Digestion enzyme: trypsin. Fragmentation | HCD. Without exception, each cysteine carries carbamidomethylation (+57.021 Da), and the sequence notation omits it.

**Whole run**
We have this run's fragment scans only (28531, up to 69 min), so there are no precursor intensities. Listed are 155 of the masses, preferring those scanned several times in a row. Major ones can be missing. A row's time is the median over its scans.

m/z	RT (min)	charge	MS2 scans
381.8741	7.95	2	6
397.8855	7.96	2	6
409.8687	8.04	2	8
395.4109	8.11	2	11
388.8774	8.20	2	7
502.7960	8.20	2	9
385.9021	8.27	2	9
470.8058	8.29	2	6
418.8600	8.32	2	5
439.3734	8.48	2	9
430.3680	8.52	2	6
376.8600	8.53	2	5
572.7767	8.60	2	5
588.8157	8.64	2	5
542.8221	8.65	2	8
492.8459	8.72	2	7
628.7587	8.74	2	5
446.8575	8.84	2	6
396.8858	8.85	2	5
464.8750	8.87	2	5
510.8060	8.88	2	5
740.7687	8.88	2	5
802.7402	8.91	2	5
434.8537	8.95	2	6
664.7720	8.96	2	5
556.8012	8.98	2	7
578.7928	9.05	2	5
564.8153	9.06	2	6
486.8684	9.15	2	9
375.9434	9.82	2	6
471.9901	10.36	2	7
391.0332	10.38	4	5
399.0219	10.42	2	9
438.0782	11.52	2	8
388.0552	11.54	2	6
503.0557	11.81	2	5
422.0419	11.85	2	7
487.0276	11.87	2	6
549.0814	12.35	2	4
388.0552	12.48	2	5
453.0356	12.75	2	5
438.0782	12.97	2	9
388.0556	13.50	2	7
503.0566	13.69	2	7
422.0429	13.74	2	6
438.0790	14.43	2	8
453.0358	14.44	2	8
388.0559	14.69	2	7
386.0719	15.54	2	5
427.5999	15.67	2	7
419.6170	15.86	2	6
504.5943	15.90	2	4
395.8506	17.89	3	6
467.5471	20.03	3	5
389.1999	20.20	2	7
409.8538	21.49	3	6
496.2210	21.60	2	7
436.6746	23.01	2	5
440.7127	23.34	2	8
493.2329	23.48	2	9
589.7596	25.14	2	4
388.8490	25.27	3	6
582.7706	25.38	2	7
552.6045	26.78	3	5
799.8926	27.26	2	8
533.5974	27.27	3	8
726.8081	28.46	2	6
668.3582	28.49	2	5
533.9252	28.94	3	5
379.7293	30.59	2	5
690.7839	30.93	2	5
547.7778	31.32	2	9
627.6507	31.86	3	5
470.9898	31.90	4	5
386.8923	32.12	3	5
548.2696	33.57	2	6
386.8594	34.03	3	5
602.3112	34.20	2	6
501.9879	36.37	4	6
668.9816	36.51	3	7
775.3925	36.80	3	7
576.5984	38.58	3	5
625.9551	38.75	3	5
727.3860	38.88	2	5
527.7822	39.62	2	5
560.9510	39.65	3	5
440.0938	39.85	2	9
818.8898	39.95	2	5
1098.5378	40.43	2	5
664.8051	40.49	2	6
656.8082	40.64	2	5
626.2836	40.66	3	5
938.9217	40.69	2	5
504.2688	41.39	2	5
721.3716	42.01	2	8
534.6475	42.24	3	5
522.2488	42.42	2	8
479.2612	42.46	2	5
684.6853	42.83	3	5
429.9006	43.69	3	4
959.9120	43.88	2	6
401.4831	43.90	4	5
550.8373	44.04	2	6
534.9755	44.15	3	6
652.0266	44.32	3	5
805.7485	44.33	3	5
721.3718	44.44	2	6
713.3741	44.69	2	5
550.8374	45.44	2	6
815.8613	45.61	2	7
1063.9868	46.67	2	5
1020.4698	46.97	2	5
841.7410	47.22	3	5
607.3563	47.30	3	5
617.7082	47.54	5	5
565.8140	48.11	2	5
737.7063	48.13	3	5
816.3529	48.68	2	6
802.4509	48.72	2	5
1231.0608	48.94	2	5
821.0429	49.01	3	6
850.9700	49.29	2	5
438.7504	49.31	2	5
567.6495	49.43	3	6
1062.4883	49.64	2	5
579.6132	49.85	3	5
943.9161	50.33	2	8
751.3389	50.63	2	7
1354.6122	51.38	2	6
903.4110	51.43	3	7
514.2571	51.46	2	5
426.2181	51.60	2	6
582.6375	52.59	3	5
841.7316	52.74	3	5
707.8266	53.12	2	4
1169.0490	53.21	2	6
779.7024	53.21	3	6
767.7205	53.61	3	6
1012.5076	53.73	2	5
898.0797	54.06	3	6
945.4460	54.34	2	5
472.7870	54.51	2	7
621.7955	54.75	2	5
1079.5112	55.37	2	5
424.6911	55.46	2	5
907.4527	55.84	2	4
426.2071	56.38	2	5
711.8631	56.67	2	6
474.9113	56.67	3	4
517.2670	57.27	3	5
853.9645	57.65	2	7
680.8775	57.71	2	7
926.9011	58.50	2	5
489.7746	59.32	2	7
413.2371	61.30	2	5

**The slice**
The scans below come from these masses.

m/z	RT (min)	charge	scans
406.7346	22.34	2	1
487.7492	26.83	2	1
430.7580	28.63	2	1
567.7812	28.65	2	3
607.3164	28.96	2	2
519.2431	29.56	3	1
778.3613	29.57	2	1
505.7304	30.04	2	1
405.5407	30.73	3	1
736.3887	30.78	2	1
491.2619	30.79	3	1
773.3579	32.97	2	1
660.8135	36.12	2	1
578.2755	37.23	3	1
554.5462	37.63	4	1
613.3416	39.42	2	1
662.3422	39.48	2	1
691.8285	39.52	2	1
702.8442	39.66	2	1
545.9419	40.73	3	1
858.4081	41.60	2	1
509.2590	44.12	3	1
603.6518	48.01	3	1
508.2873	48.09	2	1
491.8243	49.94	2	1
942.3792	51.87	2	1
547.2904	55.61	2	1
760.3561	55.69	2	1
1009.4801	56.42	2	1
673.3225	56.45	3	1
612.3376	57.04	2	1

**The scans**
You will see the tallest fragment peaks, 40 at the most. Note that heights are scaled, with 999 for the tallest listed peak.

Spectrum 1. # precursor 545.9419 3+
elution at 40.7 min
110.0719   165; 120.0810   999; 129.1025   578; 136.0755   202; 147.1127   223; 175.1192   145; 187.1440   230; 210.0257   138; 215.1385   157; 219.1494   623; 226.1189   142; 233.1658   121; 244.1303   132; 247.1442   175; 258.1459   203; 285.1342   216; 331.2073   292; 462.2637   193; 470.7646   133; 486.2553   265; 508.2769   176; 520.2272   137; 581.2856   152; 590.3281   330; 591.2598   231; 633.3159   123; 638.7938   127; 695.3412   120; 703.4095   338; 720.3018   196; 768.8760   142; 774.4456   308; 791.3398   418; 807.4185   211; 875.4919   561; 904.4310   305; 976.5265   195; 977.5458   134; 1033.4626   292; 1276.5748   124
Candidate sequences:
1. VFIDKEIAEADEEK	99%
Ions assigned:
mz,ion
147.1127,y_1
520.2272,y_4
591.2598,y_5
720.3018,y_6
791.3398,y_7
904.4310,y_8
1033.4626,y_9
581.2856,y_10++
1276.5748,y_11
638.7938,y_11++
695.3412,y_12++
768.8760,y_13++
247.1442,b_2
129.1025,y_1-H2O
258.1459,y_2-H2O
219.1494,a_2
244.1303,internal-DK
486.2553,internal-IDKE
120.0810,imm(F)
Apparently also in the isolation window: ITTALQSLSR [z=2] - y_1 175.1192, b_2 215.1385, y_4 462.2637, y_5 590.3281, y_6 703.4095, y_7 774.4456, y_8 875.4919

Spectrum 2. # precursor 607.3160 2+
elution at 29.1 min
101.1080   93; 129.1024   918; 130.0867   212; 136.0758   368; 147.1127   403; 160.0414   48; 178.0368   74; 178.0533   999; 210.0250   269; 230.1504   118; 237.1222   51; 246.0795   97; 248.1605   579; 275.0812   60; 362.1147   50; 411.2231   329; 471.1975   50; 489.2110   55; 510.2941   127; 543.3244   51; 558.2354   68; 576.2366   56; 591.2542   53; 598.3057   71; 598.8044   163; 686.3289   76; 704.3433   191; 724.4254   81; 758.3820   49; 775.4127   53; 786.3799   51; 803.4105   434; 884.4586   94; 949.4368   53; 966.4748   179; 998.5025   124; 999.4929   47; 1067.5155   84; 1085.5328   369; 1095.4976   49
Candidate sequences:
1. KSNCTLVYTK	99%
Ions assigned:
mz,ion
147.1127,y_1
248.1605,y_2
411.2231,y_3
510.2941,y_4
724.4254,y_6
884.4586,y_7
998.5025,y_8
1085.5328,y_9
591.2542,b_5
704.3433,b_6
803.4105,b_7
966.4748,b_8
1067.5155,b_9
129.1024,y_1-H2O
130.0867,y_1-NH3
230.1504,y_2-H2O
686.3289,b_6-H2O
786.3799,b_7-NH3
949.4368,b_8-NH3
101.1080,a_1
775.4127,a_7
598.3057,prec-H2O++
598.8044,prec-NH3++
275.0812,internal-NC
362.1147,internal-SNC
489.2110,internal-NCTL
136.0758,imm(Y)

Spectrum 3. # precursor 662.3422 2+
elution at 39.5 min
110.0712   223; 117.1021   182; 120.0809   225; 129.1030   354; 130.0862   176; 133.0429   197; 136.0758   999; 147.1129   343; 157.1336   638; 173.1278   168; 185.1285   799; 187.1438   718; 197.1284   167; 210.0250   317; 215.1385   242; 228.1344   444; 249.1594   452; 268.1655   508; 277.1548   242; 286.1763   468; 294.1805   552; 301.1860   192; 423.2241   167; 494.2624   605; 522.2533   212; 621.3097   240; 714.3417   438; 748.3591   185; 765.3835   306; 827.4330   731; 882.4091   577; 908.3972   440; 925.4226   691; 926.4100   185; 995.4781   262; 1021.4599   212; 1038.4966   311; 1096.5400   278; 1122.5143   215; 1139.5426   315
Candidate sequences:
1. IATLCNR[Deamidated]AEFK	99%
Ions assigned:
mz,ion
147.1129,y_1
294.1805,y_2
423.2241,y_3
494.2624,y_4
765.3835,y_6
925.4226,y_7
1038.4966,y_8
1139.5426,y_9
185.1285,b_2
286.1763,b_3
129.1030,y_1-H2O
130.0862,y_1-NH3
277.1548,y_2-NH3
748.3591,y_6-NH3
908.3972,y_7-NH3
1021.4599,y_8-NH3
1122.5143,y_9-NH3
268.1655,b_3-H2O
157.1336,a_2
187.1438,internal-TL-CO
197.1284,internal-TL-H2O
215.1385,internal-TL
120.0809,imm(F)
133.0429,imm(C(cam))

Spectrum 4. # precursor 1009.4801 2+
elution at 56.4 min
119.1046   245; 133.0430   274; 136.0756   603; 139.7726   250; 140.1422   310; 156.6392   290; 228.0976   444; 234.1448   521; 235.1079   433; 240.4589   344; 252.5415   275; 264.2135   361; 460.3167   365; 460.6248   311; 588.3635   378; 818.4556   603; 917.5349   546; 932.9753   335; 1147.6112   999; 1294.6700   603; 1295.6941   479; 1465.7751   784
Candidate sequences:
1. YASCAGNFTEVTEQLLSK	99%
Ions assigned:
mz,ion
234.1448,y_2
460.3167,y_4
588.3635,y_5
818.4556,y_7
917.5349,y_8
1147.6112,y_10
1294.6700,y_11
1465.7751,y_13
235.1079,b_2
133.0430,imm(C(cam))
136.0756,imm(Y)

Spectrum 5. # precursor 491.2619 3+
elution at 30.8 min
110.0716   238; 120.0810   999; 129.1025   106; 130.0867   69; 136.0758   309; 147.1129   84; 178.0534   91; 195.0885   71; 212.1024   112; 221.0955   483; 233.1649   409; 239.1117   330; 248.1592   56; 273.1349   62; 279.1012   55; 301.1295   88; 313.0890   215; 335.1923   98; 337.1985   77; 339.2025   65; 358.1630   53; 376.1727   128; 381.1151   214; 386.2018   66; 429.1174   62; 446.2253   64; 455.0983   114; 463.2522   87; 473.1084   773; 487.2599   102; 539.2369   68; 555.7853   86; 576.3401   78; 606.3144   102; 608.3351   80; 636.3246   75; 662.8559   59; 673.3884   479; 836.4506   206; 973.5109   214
Candidate sequences:
1. FITHHYPLQSTK	99%
Ions assigned:
mz,ion
147.1129,y_1
248.1592,y_2
335.1923,y_3
463.2522,y_4
576.3401,y_5
673.3884,y_6
337.1985,y_6++
836.4506,y_7
973.5109,y_8
487.2599,y_8++
555.7853,y_9++
606.3144,y_10++
662.8559,y_11++
636.3246,b_5
129.1025,y_1-H2O
130.0867,y_1-NH3
446.2253,y_4-NH3
233.1649,a_2
608.3351,a_5
239.1117,internal-TH
273.1349,internal-HY-CO
301.1295,internal-HY
339.2025,internal-PLQ
358.1630,internal-THH-H2O
376.1727,internal-THH
539.2369,internal-THHY
110.0716,imm(H)
120.0810,imm(F)
136.0758,imm(Y)

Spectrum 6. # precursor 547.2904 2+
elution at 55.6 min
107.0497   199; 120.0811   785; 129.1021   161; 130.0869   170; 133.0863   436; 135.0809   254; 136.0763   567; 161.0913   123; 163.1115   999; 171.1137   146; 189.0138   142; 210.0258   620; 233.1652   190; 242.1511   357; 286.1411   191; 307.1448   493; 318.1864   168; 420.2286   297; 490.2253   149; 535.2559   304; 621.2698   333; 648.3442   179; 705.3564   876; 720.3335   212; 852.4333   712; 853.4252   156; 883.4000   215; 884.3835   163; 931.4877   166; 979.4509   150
Candidate sequences:
1. AGLFGIDLCK	99%
Ions assigned:
mz,ion
307.1448,y_2
420.2286,y_3
535.2559,y_4
648.3442,y_5
705.3564,y_6
852.4333,y_7
242.1511,b_3
129.1021,y_1-H2O
130.0869,y_1-NH3
171.1137,internal-GL
286.1411,internal-GID
120.0811,imm(F)

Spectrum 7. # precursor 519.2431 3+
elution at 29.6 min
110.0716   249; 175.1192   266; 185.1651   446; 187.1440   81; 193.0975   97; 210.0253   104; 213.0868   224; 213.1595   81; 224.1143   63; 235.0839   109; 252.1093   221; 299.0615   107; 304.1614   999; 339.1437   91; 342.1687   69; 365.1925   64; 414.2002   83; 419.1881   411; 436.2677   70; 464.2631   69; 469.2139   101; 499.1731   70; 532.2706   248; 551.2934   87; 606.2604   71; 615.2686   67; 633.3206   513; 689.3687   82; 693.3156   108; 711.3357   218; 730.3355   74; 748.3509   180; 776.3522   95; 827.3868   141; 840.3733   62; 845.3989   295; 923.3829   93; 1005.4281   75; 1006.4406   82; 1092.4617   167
Candidate sequences:
1. VINHSCPDTIDER	99%
Ions assigned:
mz,ion
175.1192,y_1
304.1614,y_2
419.1881,y_3
532.2706,y_4
633.3206,y_5
748.3509,y_6
845.3989,y_7
1005.4281,y_8
1092.4617,y_9
615.2686,y_10++
213.1595,b_2
464.2631,b_4
551.2934,b_5
730.3355,y_6-H2O
827.3868,y_7-H2O
414.2002,y_7-H2O++
606.2604,y_10-H2O++
693.3156,b_6-H2O
1006.4406,b_9-H2O
185.1651,a_2
436.2677,a_4
213.0868,internal-PD
224.1143,internal-NH-CO
252.1093,internal-NH
339.1437,internal-NHS
365.1925,internal-INH
499.1731,internal-NHSC
110.0716,imm(H)

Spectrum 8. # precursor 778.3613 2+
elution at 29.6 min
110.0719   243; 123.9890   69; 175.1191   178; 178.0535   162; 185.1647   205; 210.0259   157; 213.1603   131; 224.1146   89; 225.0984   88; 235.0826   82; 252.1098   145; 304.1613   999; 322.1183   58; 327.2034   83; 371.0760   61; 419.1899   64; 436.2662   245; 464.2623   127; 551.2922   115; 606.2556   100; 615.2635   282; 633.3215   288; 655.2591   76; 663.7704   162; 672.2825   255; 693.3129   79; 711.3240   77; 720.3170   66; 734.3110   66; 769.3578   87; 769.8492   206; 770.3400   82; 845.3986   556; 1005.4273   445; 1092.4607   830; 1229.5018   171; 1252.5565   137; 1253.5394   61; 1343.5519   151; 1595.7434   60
The same neutral mass as scan 7, at another charge and at about the same time. Recurring here: scan 7's y_1, y_2, y_3, y_5, y_7, y_8, y_9 and y_10++.
Candidate sequences:
1. VINHSCPDTIDER	99%
Ions assigned:
mz,ion
175.1191,y_1
304.1613,y_2
419.1899,y_3
633.3215,y_5
845.3986,y_7
1005.4273,y_8
1092.4607,y_9
1229.5018,y_10
615.2635,y_10++
1343.5519,y_11
672.2825,y_11++
213.1603,b_2
327.2034,b_3
464.2623,b_4
551.2922,b_5
711.3240,b_6
1252.5565,b_11
606.2556,y_10-H2O++
663.7704,y_11-NH3++
720.3170,y_12-NH3++
693.3129,b_6-H2O
185.1647,a_2
436.2662,a_4
769.3578,prec-H2O++
769.8492,prec-NH3++
224.1146,internal-NH-CO
225.0984,internal-HS
252.1098,internal-NH
110.0719,imm(H)

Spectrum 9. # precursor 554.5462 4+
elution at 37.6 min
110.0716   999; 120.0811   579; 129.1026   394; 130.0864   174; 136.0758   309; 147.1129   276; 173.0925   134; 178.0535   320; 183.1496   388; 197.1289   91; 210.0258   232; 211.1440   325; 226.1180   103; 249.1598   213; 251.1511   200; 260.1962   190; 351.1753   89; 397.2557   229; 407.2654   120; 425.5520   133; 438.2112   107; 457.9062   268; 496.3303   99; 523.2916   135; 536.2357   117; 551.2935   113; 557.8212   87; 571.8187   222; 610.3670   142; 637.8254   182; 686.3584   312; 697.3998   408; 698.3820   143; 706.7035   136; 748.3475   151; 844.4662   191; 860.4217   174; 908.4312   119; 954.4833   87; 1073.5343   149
Candidate sequences:
1. PPIVNKENLHNDFSNVHLK	98%
Ions assigned:
mz,ion
147.1129,y_1
260.1962,y_2
397.2557,y_3
496.3303,y_4
610.3670,y_5
697.3998,y_6
844.4662,y_7
1073.5343,y_9
954.4833,y_16++
706.7035,y_18+++
407.2654,b_4
571.8187,b_10++
686.3584,b_12++
457.9062,b_12+++
860.4217,b_15++
129.1026,y_1-H2O
130.0864,y_1-NH3
183.1496,internal-PI-CO
211.1440,internal-PI
251.1511,internal-LH
351.1753,internal-NVH
438.2112,internal-SNVH
110.0716,imm(H)
120.0811,imm(F)

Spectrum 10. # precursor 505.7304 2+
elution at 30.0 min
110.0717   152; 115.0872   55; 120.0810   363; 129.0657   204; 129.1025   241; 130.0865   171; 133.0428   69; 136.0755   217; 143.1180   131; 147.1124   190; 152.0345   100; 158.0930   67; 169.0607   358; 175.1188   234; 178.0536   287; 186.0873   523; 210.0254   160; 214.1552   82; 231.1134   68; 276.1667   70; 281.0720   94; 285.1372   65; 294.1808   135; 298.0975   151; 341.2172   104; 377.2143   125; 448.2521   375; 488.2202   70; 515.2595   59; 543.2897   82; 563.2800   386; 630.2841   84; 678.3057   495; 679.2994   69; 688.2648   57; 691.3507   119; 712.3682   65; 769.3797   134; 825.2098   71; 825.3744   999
Candidate sequences:
1. GQFDDATTR	99%
Ions assigned:
mz,ion
175.1188,y_1
276.1667,y_2
377.2143,y_3
448.2521,y_4
563.2800,y_5
678.3057,y_6
825.3744,y_7
186.0873,b_2
169.0607,b_2-NH3
158.0930,a_2
120.0810,imm(F)

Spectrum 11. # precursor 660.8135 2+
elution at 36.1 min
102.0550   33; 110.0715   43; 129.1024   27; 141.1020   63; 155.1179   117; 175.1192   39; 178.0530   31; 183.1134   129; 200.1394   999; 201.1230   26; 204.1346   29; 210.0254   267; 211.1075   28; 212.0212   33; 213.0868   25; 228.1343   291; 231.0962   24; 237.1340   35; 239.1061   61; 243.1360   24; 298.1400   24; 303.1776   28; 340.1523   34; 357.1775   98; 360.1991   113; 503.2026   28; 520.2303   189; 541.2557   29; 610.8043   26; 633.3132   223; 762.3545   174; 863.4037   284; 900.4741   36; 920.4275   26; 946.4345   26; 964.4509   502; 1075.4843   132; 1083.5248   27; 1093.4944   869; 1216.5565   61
Candidate sequences:
1. NIETTELCGGAR	99%
Ions assigned:
mz,ion
175.1192,y_1
303.1776,y_3
360.1991,y_4
520.2303,y_5
633.3132,y_6
762.3545,y_7
863.4037,y_8
964.4509,y_9
1093.4944,y_10
228.1343,b_2
357.1775,b_3
503.2026,y_5-NH3
946.4345,y_9-H2O
211.1075,b_2-NH3
340.1523,b_3-NH3
200.1394,a_2
213.0868,internal-ET-H2O
231.0962,internal-ET
243.1360,internal-IE
102.0550,imm(E)

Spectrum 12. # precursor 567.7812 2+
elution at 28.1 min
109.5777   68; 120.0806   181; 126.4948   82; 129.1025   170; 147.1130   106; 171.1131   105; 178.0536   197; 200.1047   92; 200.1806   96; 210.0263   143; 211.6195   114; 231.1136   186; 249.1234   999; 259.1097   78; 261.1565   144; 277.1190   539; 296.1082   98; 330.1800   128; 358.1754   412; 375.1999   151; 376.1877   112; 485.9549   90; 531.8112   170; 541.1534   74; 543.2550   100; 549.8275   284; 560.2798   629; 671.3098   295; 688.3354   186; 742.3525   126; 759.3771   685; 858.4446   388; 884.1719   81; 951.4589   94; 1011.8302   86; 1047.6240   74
Candidate sequences:
1. EFVAQGQNNK	99%
Ions assigned:
mz,ion
147.1130,y_1
261.1565,y_2
375.1999,y_3
560.2798,y_5
688.3354,y_6
759.3771,y_7
858.4446,y_8
277.1190,b_2
376.1877,b_3
129.1025,y_1-H2O
543.2550,y_5-NH3
671.3098,y_6-NH3
259.1097,b_2-H2O
358.1754,b_3-H2O
742.3525,b_7-H2O
249.1234,a_2
171.1131,internal-VA
200.1047,internal-AQ
120.0806,imm(F)

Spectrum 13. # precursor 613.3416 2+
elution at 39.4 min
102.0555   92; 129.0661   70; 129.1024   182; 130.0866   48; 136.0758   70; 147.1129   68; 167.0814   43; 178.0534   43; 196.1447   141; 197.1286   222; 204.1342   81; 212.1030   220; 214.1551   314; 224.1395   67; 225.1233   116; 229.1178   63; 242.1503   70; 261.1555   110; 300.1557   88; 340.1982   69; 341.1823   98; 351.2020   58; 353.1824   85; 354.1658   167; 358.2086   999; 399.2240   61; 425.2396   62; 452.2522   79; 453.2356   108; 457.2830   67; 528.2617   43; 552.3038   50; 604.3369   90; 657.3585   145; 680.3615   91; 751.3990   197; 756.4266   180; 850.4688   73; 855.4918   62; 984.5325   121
Candidate sequences:
1. QIEVVEAVPNK	99%
Ions assigned:
mz,ion
147.1129,y_1
261.1555,y_2
358.2086,y_3
457.2830,y_4
657.3585,y_6
756.4266,y_7
855.4918,y_8
984.5325,y_9
242.1503,b_2
129.1024,y_1-H2O
130.0866,y_1-NH3
340.1982,y_3-H2O
341.1823,y_3-NH3
224.1395,b_2-H2O
225.1233,b_2-NH3
353.1824,b_3-H2O
354.1658,b_3-NH3
452.2522,b_4-H2O
453.2356,b_4-NH3
552.3038,b_5-NH3
680.3615,b_6-H2O
751.3990,b_7-H2O
850.4688,b_8-H2O
214.1551,a_2
604.3369,prec-H2O++
197.1286,internal-VP
212.1030,internal-PN
229.1178,internal-EV
300.1557,internal-VEA
399.2240,internal-VVEA
102.0555,imm(E)

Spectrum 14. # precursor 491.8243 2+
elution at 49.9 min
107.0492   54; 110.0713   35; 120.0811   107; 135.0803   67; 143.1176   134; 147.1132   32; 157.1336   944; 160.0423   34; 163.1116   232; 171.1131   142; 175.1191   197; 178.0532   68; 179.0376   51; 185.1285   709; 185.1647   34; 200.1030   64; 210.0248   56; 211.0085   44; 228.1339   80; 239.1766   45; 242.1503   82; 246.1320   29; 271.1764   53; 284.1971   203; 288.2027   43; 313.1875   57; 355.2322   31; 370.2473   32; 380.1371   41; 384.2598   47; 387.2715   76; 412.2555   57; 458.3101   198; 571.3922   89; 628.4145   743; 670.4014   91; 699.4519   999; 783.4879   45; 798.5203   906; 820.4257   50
Candidate sequences:
1. AIVAGLAVLR	99%
Ions assigned:
mz,ion
175.1191,y_1
288.2027,y_2
387.2715,y_3
458.3101,y_4
571.3922,y_5
628.4145,y_6
699.4519,y_7
798.5203,y_8
185.1285,b_2
284.1971,b_3
355.2322,b_4
412.2555,b_5
271.1764,y_2-NH3
370.2473,y_3-NH3
157.1336,a_2
384.2598,a_5
143.1176,internal-VA-CO
171.1131,internal-VA
228.1339,internal-VAG
242.1503,internal-AGL
313.1875,internal-AGLA

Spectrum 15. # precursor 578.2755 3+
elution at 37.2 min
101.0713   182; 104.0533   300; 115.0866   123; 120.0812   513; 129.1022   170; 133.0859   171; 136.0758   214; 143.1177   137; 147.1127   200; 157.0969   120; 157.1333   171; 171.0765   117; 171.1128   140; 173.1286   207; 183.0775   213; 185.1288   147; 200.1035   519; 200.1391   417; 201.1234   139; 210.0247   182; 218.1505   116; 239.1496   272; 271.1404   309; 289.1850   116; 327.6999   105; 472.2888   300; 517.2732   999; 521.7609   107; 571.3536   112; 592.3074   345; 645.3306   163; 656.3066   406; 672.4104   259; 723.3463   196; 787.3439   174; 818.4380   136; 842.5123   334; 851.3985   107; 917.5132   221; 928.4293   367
Candidate sequences:
1. AQALRDTSTMGYM[Oxidation]AAK picked at isotope +2	80%
Ions assigned:
mz,ion
147.1127,y_1
218.1505,y_2
289.1850,y_3
656.3066,y_6
787.3439,y_7
200.1035,b_2
271.1404,b_3
129.1022,y_1-H2O
200.1391,y_2-H2O
201.1234,y_2-NH3
592.3074,y_6-CH4SO
723.3463,y_7-CH4SO
183.0775,b_2-NH3
101.0713,imm(Q)
104.0533,imm(M)
136.0758,imm(Y)

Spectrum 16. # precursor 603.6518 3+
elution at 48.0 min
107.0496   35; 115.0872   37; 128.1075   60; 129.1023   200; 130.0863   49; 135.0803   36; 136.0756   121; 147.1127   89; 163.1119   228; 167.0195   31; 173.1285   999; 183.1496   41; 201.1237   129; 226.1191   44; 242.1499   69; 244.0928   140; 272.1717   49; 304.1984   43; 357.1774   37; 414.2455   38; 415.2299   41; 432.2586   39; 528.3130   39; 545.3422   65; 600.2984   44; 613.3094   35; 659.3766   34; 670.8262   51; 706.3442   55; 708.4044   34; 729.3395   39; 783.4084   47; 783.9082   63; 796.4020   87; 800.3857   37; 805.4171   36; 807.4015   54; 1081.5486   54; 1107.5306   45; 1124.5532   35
Candidate sequences:
1. SIGDALKDEATYLQR[Deamidated]K	40%
Ions assigned:
mz,ion
147.1127,y_1
304.1984,y_2
432.2586,y_3
545.3422,y_4
708.4044,y_5
1124.5532,y_9
201.1237,b_2
129.1023,y_1-H2O
130.0863,y_1-NH3
414.2455,y_3-H2O
415.2299,y_3-NH3
528.3130,y_4-NH3
1107.5306,y_9-NH3
796.4020,y_14-NH3++
173.1285,a_2
242.1499,internal-LQ
244.0928,internal-GDA
357.1774,internal-IGDA
136.0756,imm(Y)

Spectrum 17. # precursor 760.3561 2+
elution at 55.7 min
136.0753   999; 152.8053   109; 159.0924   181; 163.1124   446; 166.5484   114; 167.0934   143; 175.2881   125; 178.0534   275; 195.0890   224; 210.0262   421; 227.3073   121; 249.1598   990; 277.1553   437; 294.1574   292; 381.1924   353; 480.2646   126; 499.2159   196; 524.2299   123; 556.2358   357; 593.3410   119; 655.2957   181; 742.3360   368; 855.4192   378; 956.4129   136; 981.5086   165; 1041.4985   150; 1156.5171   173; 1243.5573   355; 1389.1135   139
Candidate sequences:
1. LYSDWLSVGHVDE	99%
Ions assigned:
mz,ion
499.2159,y_4
556.2358,y_5
742.3360,y_7
855.4192,y_8
1041.4985,y_9
1156.5171,y_10
1243.5573,y_11
277.1553,b_2
249.1598,a_2
167.0934,internal-GH-CO
195.0890,internal-GH
294.1574,internal-VGH
136.0753,imm(Y)
159.0924,imm(W)

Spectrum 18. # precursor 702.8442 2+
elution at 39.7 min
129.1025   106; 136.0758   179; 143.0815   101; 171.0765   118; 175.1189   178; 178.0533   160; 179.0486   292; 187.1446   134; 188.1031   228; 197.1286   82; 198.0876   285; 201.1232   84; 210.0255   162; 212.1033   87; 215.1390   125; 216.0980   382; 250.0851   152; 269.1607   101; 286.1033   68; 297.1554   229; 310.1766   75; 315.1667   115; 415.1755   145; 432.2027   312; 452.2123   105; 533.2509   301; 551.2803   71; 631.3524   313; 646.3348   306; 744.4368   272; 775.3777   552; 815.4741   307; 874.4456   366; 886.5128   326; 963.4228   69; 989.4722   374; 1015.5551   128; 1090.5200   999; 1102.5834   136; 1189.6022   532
Candidate sequences:
1. NTVTDVEITPCR	99%
Ions assigned:
mz,ion
175.1189,y_1
432.2027,y_3
533.2509,y_4
646.3348,y_5
775.3777,y_6
874.4456,y_7
989.4722,y_8
1090.5200,y_9
216.0980,b_2
315.1667,b_3
415.1755,y_3-NH3
198.0876,b_2-H2O
297.1554,b_3-H2O
188.1031,a_2
187.1446,internal-IT-CO
197.1286,internal-IT-H2O
201.1232,internal-TV
215.1390,internal-IT

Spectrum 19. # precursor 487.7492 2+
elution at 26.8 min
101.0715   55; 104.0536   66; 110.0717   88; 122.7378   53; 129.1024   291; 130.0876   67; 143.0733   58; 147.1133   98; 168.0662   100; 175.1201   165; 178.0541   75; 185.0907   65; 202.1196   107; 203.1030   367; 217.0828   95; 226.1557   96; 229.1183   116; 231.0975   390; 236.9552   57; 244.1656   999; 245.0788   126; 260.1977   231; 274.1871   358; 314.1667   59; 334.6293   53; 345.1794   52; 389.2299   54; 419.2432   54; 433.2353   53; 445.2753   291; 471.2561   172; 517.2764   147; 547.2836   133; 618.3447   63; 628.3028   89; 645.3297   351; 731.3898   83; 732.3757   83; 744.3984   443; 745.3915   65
Candidate sequences:
1. TEVQQDVR	98%
Ions assigned:
mz,ion
175.1201,y_1
274.1871,y_2
517.2764,y_4
645.3297,y_5
744.3984,y_6
231.0975,b_2
628.3028,y_5-NH3
314.1667,y_5-H2O++
203.1030,a_2
101.0715,imm(Q)

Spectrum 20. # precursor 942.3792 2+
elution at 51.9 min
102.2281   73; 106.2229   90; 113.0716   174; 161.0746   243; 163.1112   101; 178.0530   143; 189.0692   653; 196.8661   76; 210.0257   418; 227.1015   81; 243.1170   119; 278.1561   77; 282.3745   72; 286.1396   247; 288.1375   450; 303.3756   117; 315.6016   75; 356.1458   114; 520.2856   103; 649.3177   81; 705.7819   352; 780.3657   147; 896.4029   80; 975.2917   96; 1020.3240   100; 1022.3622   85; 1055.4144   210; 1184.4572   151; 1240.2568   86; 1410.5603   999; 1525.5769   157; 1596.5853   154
Candidate sequences:
1. GMVADPEECDMEELMK	99%
Ions assigned:
mz,ion
278.1561,y_2
520.2856,y_4
649.3177,y_5
780.3657,y_6
1055.4144,y_8
1184.4572,y_9
1410.5603,y_11
705.7819,y_11++
1525.5769,y_12
189.0692,b_2
288.1375,b_3
161.0746,a_2
227.1015,internal-PE
286.1396,internal-VAD
356.1458,internal-PEE

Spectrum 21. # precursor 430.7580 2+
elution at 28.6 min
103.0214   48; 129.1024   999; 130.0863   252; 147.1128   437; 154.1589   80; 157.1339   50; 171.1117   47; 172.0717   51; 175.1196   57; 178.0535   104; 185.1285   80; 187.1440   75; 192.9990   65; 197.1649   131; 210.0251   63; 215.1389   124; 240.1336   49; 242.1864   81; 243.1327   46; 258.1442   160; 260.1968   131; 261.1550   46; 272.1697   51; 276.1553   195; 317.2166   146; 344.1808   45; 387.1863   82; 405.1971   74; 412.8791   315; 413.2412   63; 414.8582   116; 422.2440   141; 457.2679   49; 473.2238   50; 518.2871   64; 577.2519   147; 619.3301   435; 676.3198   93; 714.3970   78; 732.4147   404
Candidate sequences:
1. KLTLEEK	99%
Ions assigned:
mz,ion
147.1128,y_1
276.1553,y_2
405.1971,y_3
518.2871,y_4
619.3301,y_5
732.4147,y_6
242.1864,b_2
714.3970,b_6
129.1024,y_1-H2O
130.0863,y_1-NH3
258.1442,y_2-H2O
387.1863,y_3-H2O
422.2440,prec-NH3++
187.1440,internal-LT-CO
215.1389,internal-LT
243.1327,internal-LE
344.1808,internal-TLE
457.2679,internal-LTLE
473.2238,internal-TLEE

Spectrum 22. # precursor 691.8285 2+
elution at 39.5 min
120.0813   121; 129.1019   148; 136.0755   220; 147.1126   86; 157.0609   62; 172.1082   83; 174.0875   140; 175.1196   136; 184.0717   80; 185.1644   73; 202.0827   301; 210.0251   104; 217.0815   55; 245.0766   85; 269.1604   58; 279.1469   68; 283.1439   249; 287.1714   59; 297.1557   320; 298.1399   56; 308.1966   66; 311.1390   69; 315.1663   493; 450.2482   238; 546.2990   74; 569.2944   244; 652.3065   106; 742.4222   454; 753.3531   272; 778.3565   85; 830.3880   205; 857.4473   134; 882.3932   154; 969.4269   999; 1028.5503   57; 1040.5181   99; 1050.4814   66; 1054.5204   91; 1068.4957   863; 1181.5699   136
Candidate sequences:
1. NSIVSETSDFQR	99%
Ions assigned:
mz,ion
175.1196,y_1
450.2482,y_3
652.3065,y_5
753.3531,y_6
882.3932,y_7
969.4269,y_8
1068.4957,y_9
1181.5699,y_10
202.0827,b_2
315.1663,b_3
1050.4814,y_9-H2O
184.0717,b_2-H2O
297.1557,b_3-H2O
298.1399,b_3-NH3
174.0875,a_2
287.1714,a_3
217.0815,internal-SE
120.0813,imm(F)

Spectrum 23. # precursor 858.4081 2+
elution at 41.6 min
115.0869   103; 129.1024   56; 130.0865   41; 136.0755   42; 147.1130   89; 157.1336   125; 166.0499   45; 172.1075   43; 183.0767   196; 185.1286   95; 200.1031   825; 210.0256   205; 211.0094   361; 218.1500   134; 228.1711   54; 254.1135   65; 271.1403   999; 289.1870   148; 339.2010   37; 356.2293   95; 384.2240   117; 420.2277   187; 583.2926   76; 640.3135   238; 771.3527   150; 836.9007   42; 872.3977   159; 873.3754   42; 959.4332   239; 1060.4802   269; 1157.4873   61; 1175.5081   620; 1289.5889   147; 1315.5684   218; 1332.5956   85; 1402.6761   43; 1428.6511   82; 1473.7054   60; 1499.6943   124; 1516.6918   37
Candidate sequences:
1. AQALR[Deamidated]DTSTMGYMAAK	90%
Ions assigned:
mz,ion
147.1130,y_1
218.1500,y_2
289.1870,y_3
420.2277,y_4
583.2926,y_5
640.3135,y_6
771.3527,y_7
872.3977,y_8
959.4332,y_9
1060.4802,y_10
1175.5081,y_11
1332.5956,y_12
200.1031,b_2
271.1403,b_3
384.2240,b_4
129.1024,y_1-H2O
130.0865,y_1-NH3
1157.4873,y_11-H2O
1315.5684,y_12-NH3
1428.6511,y_13-NH3
1499.6943,y_14-NH3
183.0767,b_2-NH3
254.1135,b_3-NH3
172.1075,a_2
356.2293,a_4
157.1336,internal-AL-CO
185.1286,internal-AL
136.0755,imm(Y)

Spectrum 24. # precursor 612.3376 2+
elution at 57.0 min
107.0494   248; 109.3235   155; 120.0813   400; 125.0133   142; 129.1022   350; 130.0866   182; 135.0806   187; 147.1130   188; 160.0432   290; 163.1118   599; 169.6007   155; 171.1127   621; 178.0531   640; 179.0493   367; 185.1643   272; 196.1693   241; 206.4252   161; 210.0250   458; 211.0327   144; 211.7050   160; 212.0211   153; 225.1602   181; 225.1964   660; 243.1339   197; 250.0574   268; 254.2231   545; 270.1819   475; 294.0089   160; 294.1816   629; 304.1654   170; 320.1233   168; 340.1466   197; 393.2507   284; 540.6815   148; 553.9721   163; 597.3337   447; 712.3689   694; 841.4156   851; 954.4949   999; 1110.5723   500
Candidate sequences:
1. LGVLEDGFVFK	99%
Ions assigned:
mz,ion
147.1130,y_1
294.1816,y_2
393.2507,y_3
712.3689,y_6
841.4156,y_7
954.4949,y_8
171.1127,b_2
270.1819,b_3
129.1022,y_1-H2O
130.0866,y_1-NH3
243.1339,internal-LE
304.1654,internal-GFV
320.1233,internal-DGF
120.0813,imm(F)

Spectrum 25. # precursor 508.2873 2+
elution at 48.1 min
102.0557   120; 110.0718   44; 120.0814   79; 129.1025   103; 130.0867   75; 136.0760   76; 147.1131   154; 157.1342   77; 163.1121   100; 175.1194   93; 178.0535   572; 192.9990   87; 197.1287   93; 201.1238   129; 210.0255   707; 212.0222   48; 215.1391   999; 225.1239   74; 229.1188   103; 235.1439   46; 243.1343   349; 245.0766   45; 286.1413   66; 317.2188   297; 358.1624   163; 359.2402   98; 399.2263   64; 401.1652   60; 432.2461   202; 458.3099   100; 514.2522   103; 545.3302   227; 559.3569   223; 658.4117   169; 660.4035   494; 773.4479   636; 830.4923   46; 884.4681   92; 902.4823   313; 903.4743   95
Candidate sequences:
1. LEDIIDGIK	99%
Ions assigned:
mz,ion
147.1131,y_1
317.2188,y_3
432.2461,y_4
545.3302,y_5
658.4117,y_6
773.4479,y_7
902.4823,y_8
243.1343,b_2
358.1624,b_3
129.1025,y_1-H2O
130.0867,y_1-NH3
884.4681,y_8-H2O
225.1239,b_2-H2O
215.1391,a_2
201.1238,internal-DI-CO
229.1188,internal-DI
245.0766,internal-ED
286.1413,internal-IDG
399.2263,internal-IIDG
102.0557,imm(E)

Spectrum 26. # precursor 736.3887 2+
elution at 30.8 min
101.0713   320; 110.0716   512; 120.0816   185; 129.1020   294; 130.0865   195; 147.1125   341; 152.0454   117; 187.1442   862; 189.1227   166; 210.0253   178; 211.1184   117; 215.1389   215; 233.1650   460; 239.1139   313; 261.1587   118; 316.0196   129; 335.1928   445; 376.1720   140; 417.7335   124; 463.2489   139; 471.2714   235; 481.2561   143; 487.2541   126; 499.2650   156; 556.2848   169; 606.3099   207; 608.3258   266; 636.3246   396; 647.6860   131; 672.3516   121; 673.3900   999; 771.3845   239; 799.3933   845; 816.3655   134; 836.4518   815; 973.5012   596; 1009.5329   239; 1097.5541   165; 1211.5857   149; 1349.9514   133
The same neutral mass as scan 5, in a different charge state and at about the same time. Recurring here: that scan's y_1, y_3, y_4, y_6, y_7, y_8, y_8++ and y_10++.
Candidate sequences:
1. FITHHYPLQSTK	99%
Ions assigned:
mz,ion
147.1125,y_1
335.1928,y_3
463.2489,y_4
673.3900,y_6
836.4518,y_7
973.5012,y_8
487.2541,y_8++
606.3099,y_10++
261.1587,b_2
499.2650,b_4
636.3246,b_5
799.3933,b_6
1009.5329,b_8
129.1020,y_1-H2O
130.0865,y_1-NH3
481.2561,b_4-H2O
233.1650,a_2
471.2714,a_4
608.3258,a_5
187.1442,internal-IT-CO
211.1184,internal-TH-CO
215.1389,internal-IT
239.1139,internal-TH
376.1720,internal-THH
101.0713,imm(Q)
110.0716,imm(H)
120.0816,imm(F)

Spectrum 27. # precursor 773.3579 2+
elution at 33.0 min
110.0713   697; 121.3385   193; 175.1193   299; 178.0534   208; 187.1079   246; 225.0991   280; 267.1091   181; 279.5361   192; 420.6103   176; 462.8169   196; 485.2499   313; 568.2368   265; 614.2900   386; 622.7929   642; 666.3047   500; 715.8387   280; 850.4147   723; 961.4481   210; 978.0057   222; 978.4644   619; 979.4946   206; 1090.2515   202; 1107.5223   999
Candidate sequences:
1. DVSHEQHVEFYR	99%
Ions assigned:
mz,ion
175.1193,y_1
485.2499,y_3
614.2900,y_4
850.4147,y_6
978.4644,y_7
1107.5223,y_8
622.7929,y_9++
666.3047,y_10++
715.8387,y_11++
568.2368,b_5
961.4481,y_7-NH3
187.1079,a_2
225.0991,internal-SH
267.1091,internal-HE
110.0713,imm(H)

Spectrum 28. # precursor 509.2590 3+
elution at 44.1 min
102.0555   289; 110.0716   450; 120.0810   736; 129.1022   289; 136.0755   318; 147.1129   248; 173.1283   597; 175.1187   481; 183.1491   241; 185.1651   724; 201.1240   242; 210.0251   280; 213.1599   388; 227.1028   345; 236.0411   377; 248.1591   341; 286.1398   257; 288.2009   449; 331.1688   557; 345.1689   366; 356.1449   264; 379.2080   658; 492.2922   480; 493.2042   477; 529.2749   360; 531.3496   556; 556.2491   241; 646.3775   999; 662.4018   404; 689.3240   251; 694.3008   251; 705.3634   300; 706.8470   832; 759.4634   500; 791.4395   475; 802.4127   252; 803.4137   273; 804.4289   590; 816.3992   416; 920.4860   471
Candidate sequences:
1. IPEEHEEGLLGFR	99%
Ions assigned:
mz,ion
175.1187,y_1
379.2080,y_3
492.2922,y_4
662.4018,y_6
791.4395,y_7
920.4860,y_8
529.2749,y_9++
706.8470,y_12++
183.1491,a_2
356.1449,internal-PEE
493.2042,internal-PEEH
102.0555,imm(E)
110.0716,imm(H)
120.0810,imm(F)

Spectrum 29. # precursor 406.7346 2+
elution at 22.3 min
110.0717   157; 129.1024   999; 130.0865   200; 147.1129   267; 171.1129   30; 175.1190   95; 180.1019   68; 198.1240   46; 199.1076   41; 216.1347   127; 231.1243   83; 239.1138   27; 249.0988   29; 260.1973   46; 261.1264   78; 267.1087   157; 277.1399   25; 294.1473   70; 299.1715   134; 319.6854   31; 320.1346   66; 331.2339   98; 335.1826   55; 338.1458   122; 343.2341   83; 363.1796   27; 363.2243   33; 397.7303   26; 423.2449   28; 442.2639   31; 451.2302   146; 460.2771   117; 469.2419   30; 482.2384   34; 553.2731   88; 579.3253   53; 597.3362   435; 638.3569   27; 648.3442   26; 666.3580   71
Candidate sequences:
1. SKHEALK	99%
Ions assigned:
mz,ion
147.1129,y_1
260.1973,y_2
331.2339,y_3
460.2771,y_4
597.3362,y_5
299.1715,y_5++
216.1347,b_2
482.2384,b_4
553.2731,b_5
277.1399,b_5++
666.3580,b_6
129.1024,y_1-H2O
130.0865,y_1-NH3
442.2639,y_4-H2O
579.3253,y_5-H2O
198.1240,b_2-H2O
199.1076,b_2-NH3
335.1826,b_3-H2O
648.3442,b_6-H2O
397.7303,prec-H2O++
239.1138,internal-HE-CO
249.0988,internal-HE-H2O
267.1087,internal-HE
320.1346,internal-HEA-H2O
338.1458,internal-HEA
451.2302,internal-HEAL
110.0717,imm(H)

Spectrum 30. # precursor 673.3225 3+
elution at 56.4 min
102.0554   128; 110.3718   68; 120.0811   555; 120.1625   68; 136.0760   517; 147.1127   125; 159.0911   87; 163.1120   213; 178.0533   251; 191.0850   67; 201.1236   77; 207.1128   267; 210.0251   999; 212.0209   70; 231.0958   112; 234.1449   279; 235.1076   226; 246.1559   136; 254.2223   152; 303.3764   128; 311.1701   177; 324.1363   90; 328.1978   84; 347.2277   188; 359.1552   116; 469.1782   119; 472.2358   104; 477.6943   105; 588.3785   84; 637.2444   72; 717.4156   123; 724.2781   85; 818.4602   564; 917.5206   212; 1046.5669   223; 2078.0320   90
The same neutral mass as scan 4, at another charge and at about the same time. Shared peaks include that scan's b_2, y_2, y_7 and y_8.
Candidate sequences:
1. YASCAGNFTEVTEQLLSK	99%
Ions assigned:
mz,ion
147.1127,y_1
234.1449,y_2
347.2277,y_3
588.3785,y_5
717.4156,y_6
818.4602,y_7
917.5206,y_8
1046.5669,y_9
235.1076,b_2
724.2781,b_7
207.1128,a_2
201.1236,internal-VT
231.0958,internal-TE
359.1552,internal-TEQ
102.0554,imm(E)
120.0811,imm(F)
136.0760,imm(Y)

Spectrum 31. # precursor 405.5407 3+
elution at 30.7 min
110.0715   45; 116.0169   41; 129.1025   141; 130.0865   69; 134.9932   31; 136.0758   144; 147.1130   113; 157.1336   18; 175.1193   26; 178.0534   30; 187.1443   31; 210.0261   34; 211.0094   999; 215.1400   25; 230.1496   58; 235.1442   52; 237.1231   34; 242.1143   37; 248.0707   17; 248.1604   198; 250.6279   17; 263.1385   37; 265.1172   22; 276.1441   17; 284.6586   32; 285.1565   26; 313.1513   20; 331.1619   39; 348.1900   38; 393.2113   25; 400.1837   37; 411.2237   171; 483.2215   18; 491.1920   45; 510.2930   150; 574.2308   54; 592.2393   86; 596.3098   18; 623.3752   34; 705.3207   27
Against scan 2, this peptide measures about 0.98 Da heavier. Recurring here: scan 2's y_1, y_2, y_3 and y_4. Shifted by that mass: that scan's b_5 to 592.2393, b_6 to 705.3207.
Candidate sequences:
1. KSN[Deamidated]CTLVYTK	98%
Ions assigned:
mz,ion
147.1130,y_1
248.1604,y_2
411.2237,y_3
510.2930,y_4
623.3752,y_5
331.1619,b_3
491.1920,b_4
592.2393,b_5
705.3207,b_6
129.1025,y_1-H2O
130.0865,y_1-NH3
230.1496,y_2-H2O
393.2113,y_3-H2O
313.1513,b_3-H2O
574.2308,b_5-H2O
187.1443,internal-TL-CO
215.1400,internal-TL
235.1442,internal-VY-CO
237.1231,internal-YT-CO
263.1385,internal-VY
265.1172,internal-YT
136.0758,imm(Y)

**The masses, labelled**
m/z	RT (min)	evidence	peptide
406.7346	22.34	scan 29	SKHEALK
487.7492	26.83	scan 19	TEVQQDVR
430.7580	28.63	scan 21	KLTLEEK
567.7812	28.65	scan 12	EFVAQGQNNK
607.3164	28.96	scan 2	KSNCTLVYTK
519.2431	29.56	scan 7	VINHSCPDTIDER
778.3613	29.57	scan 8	VINHSCPDTIDER
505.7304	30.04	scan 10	GQFDDATTR
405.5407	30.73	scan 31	KSN[Deamidated]CTLVYTK
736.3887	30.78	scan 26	FITHHYPLQSTK
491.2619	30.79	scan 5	FITHHYPLQSTK
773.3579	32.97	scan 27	DVSHEQHVEFYR
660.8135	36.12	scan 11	NIETTELCGGAR
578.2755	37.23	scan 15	AQALRDTSTMGYM[Oxidation]AAK picked at isotope +2 (uncertain)
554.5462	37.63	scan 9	PPIVNKENLHNDFSNVHLK
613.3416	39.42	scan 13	QIEVVEAVPNK
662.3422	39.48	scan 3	IATLCNR[Deamidated]AEFK
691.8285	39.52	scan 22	NSIVSETSDFQR
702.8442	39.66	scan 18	NTVTDVEITPCR
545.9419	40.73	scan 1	VFIDKEIAEADEEK
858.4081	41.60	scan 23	AQALR[Deamidated]DTSTMGYMAAK
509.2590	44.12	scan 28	IPEEHEEGLLGFR
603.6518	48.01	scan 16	SIGDALKDEATYLQR[Deamidated]K (only a guess)
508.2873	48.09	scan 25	LEDIIDGIK
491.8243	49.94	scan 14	AIVAGLAVLR
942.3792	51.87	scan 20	GMVADPEECDMEELMK
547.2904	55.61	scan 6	AGLFGIDLCK
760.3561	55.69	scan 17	LYSDWLSVGHVDE
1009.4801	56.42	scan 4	YASCAGNFTEVTEQLLSK
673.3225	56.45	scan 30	YASCAGNFTEVTEQLLSK
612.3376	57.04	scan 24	LGVLEDGFVFK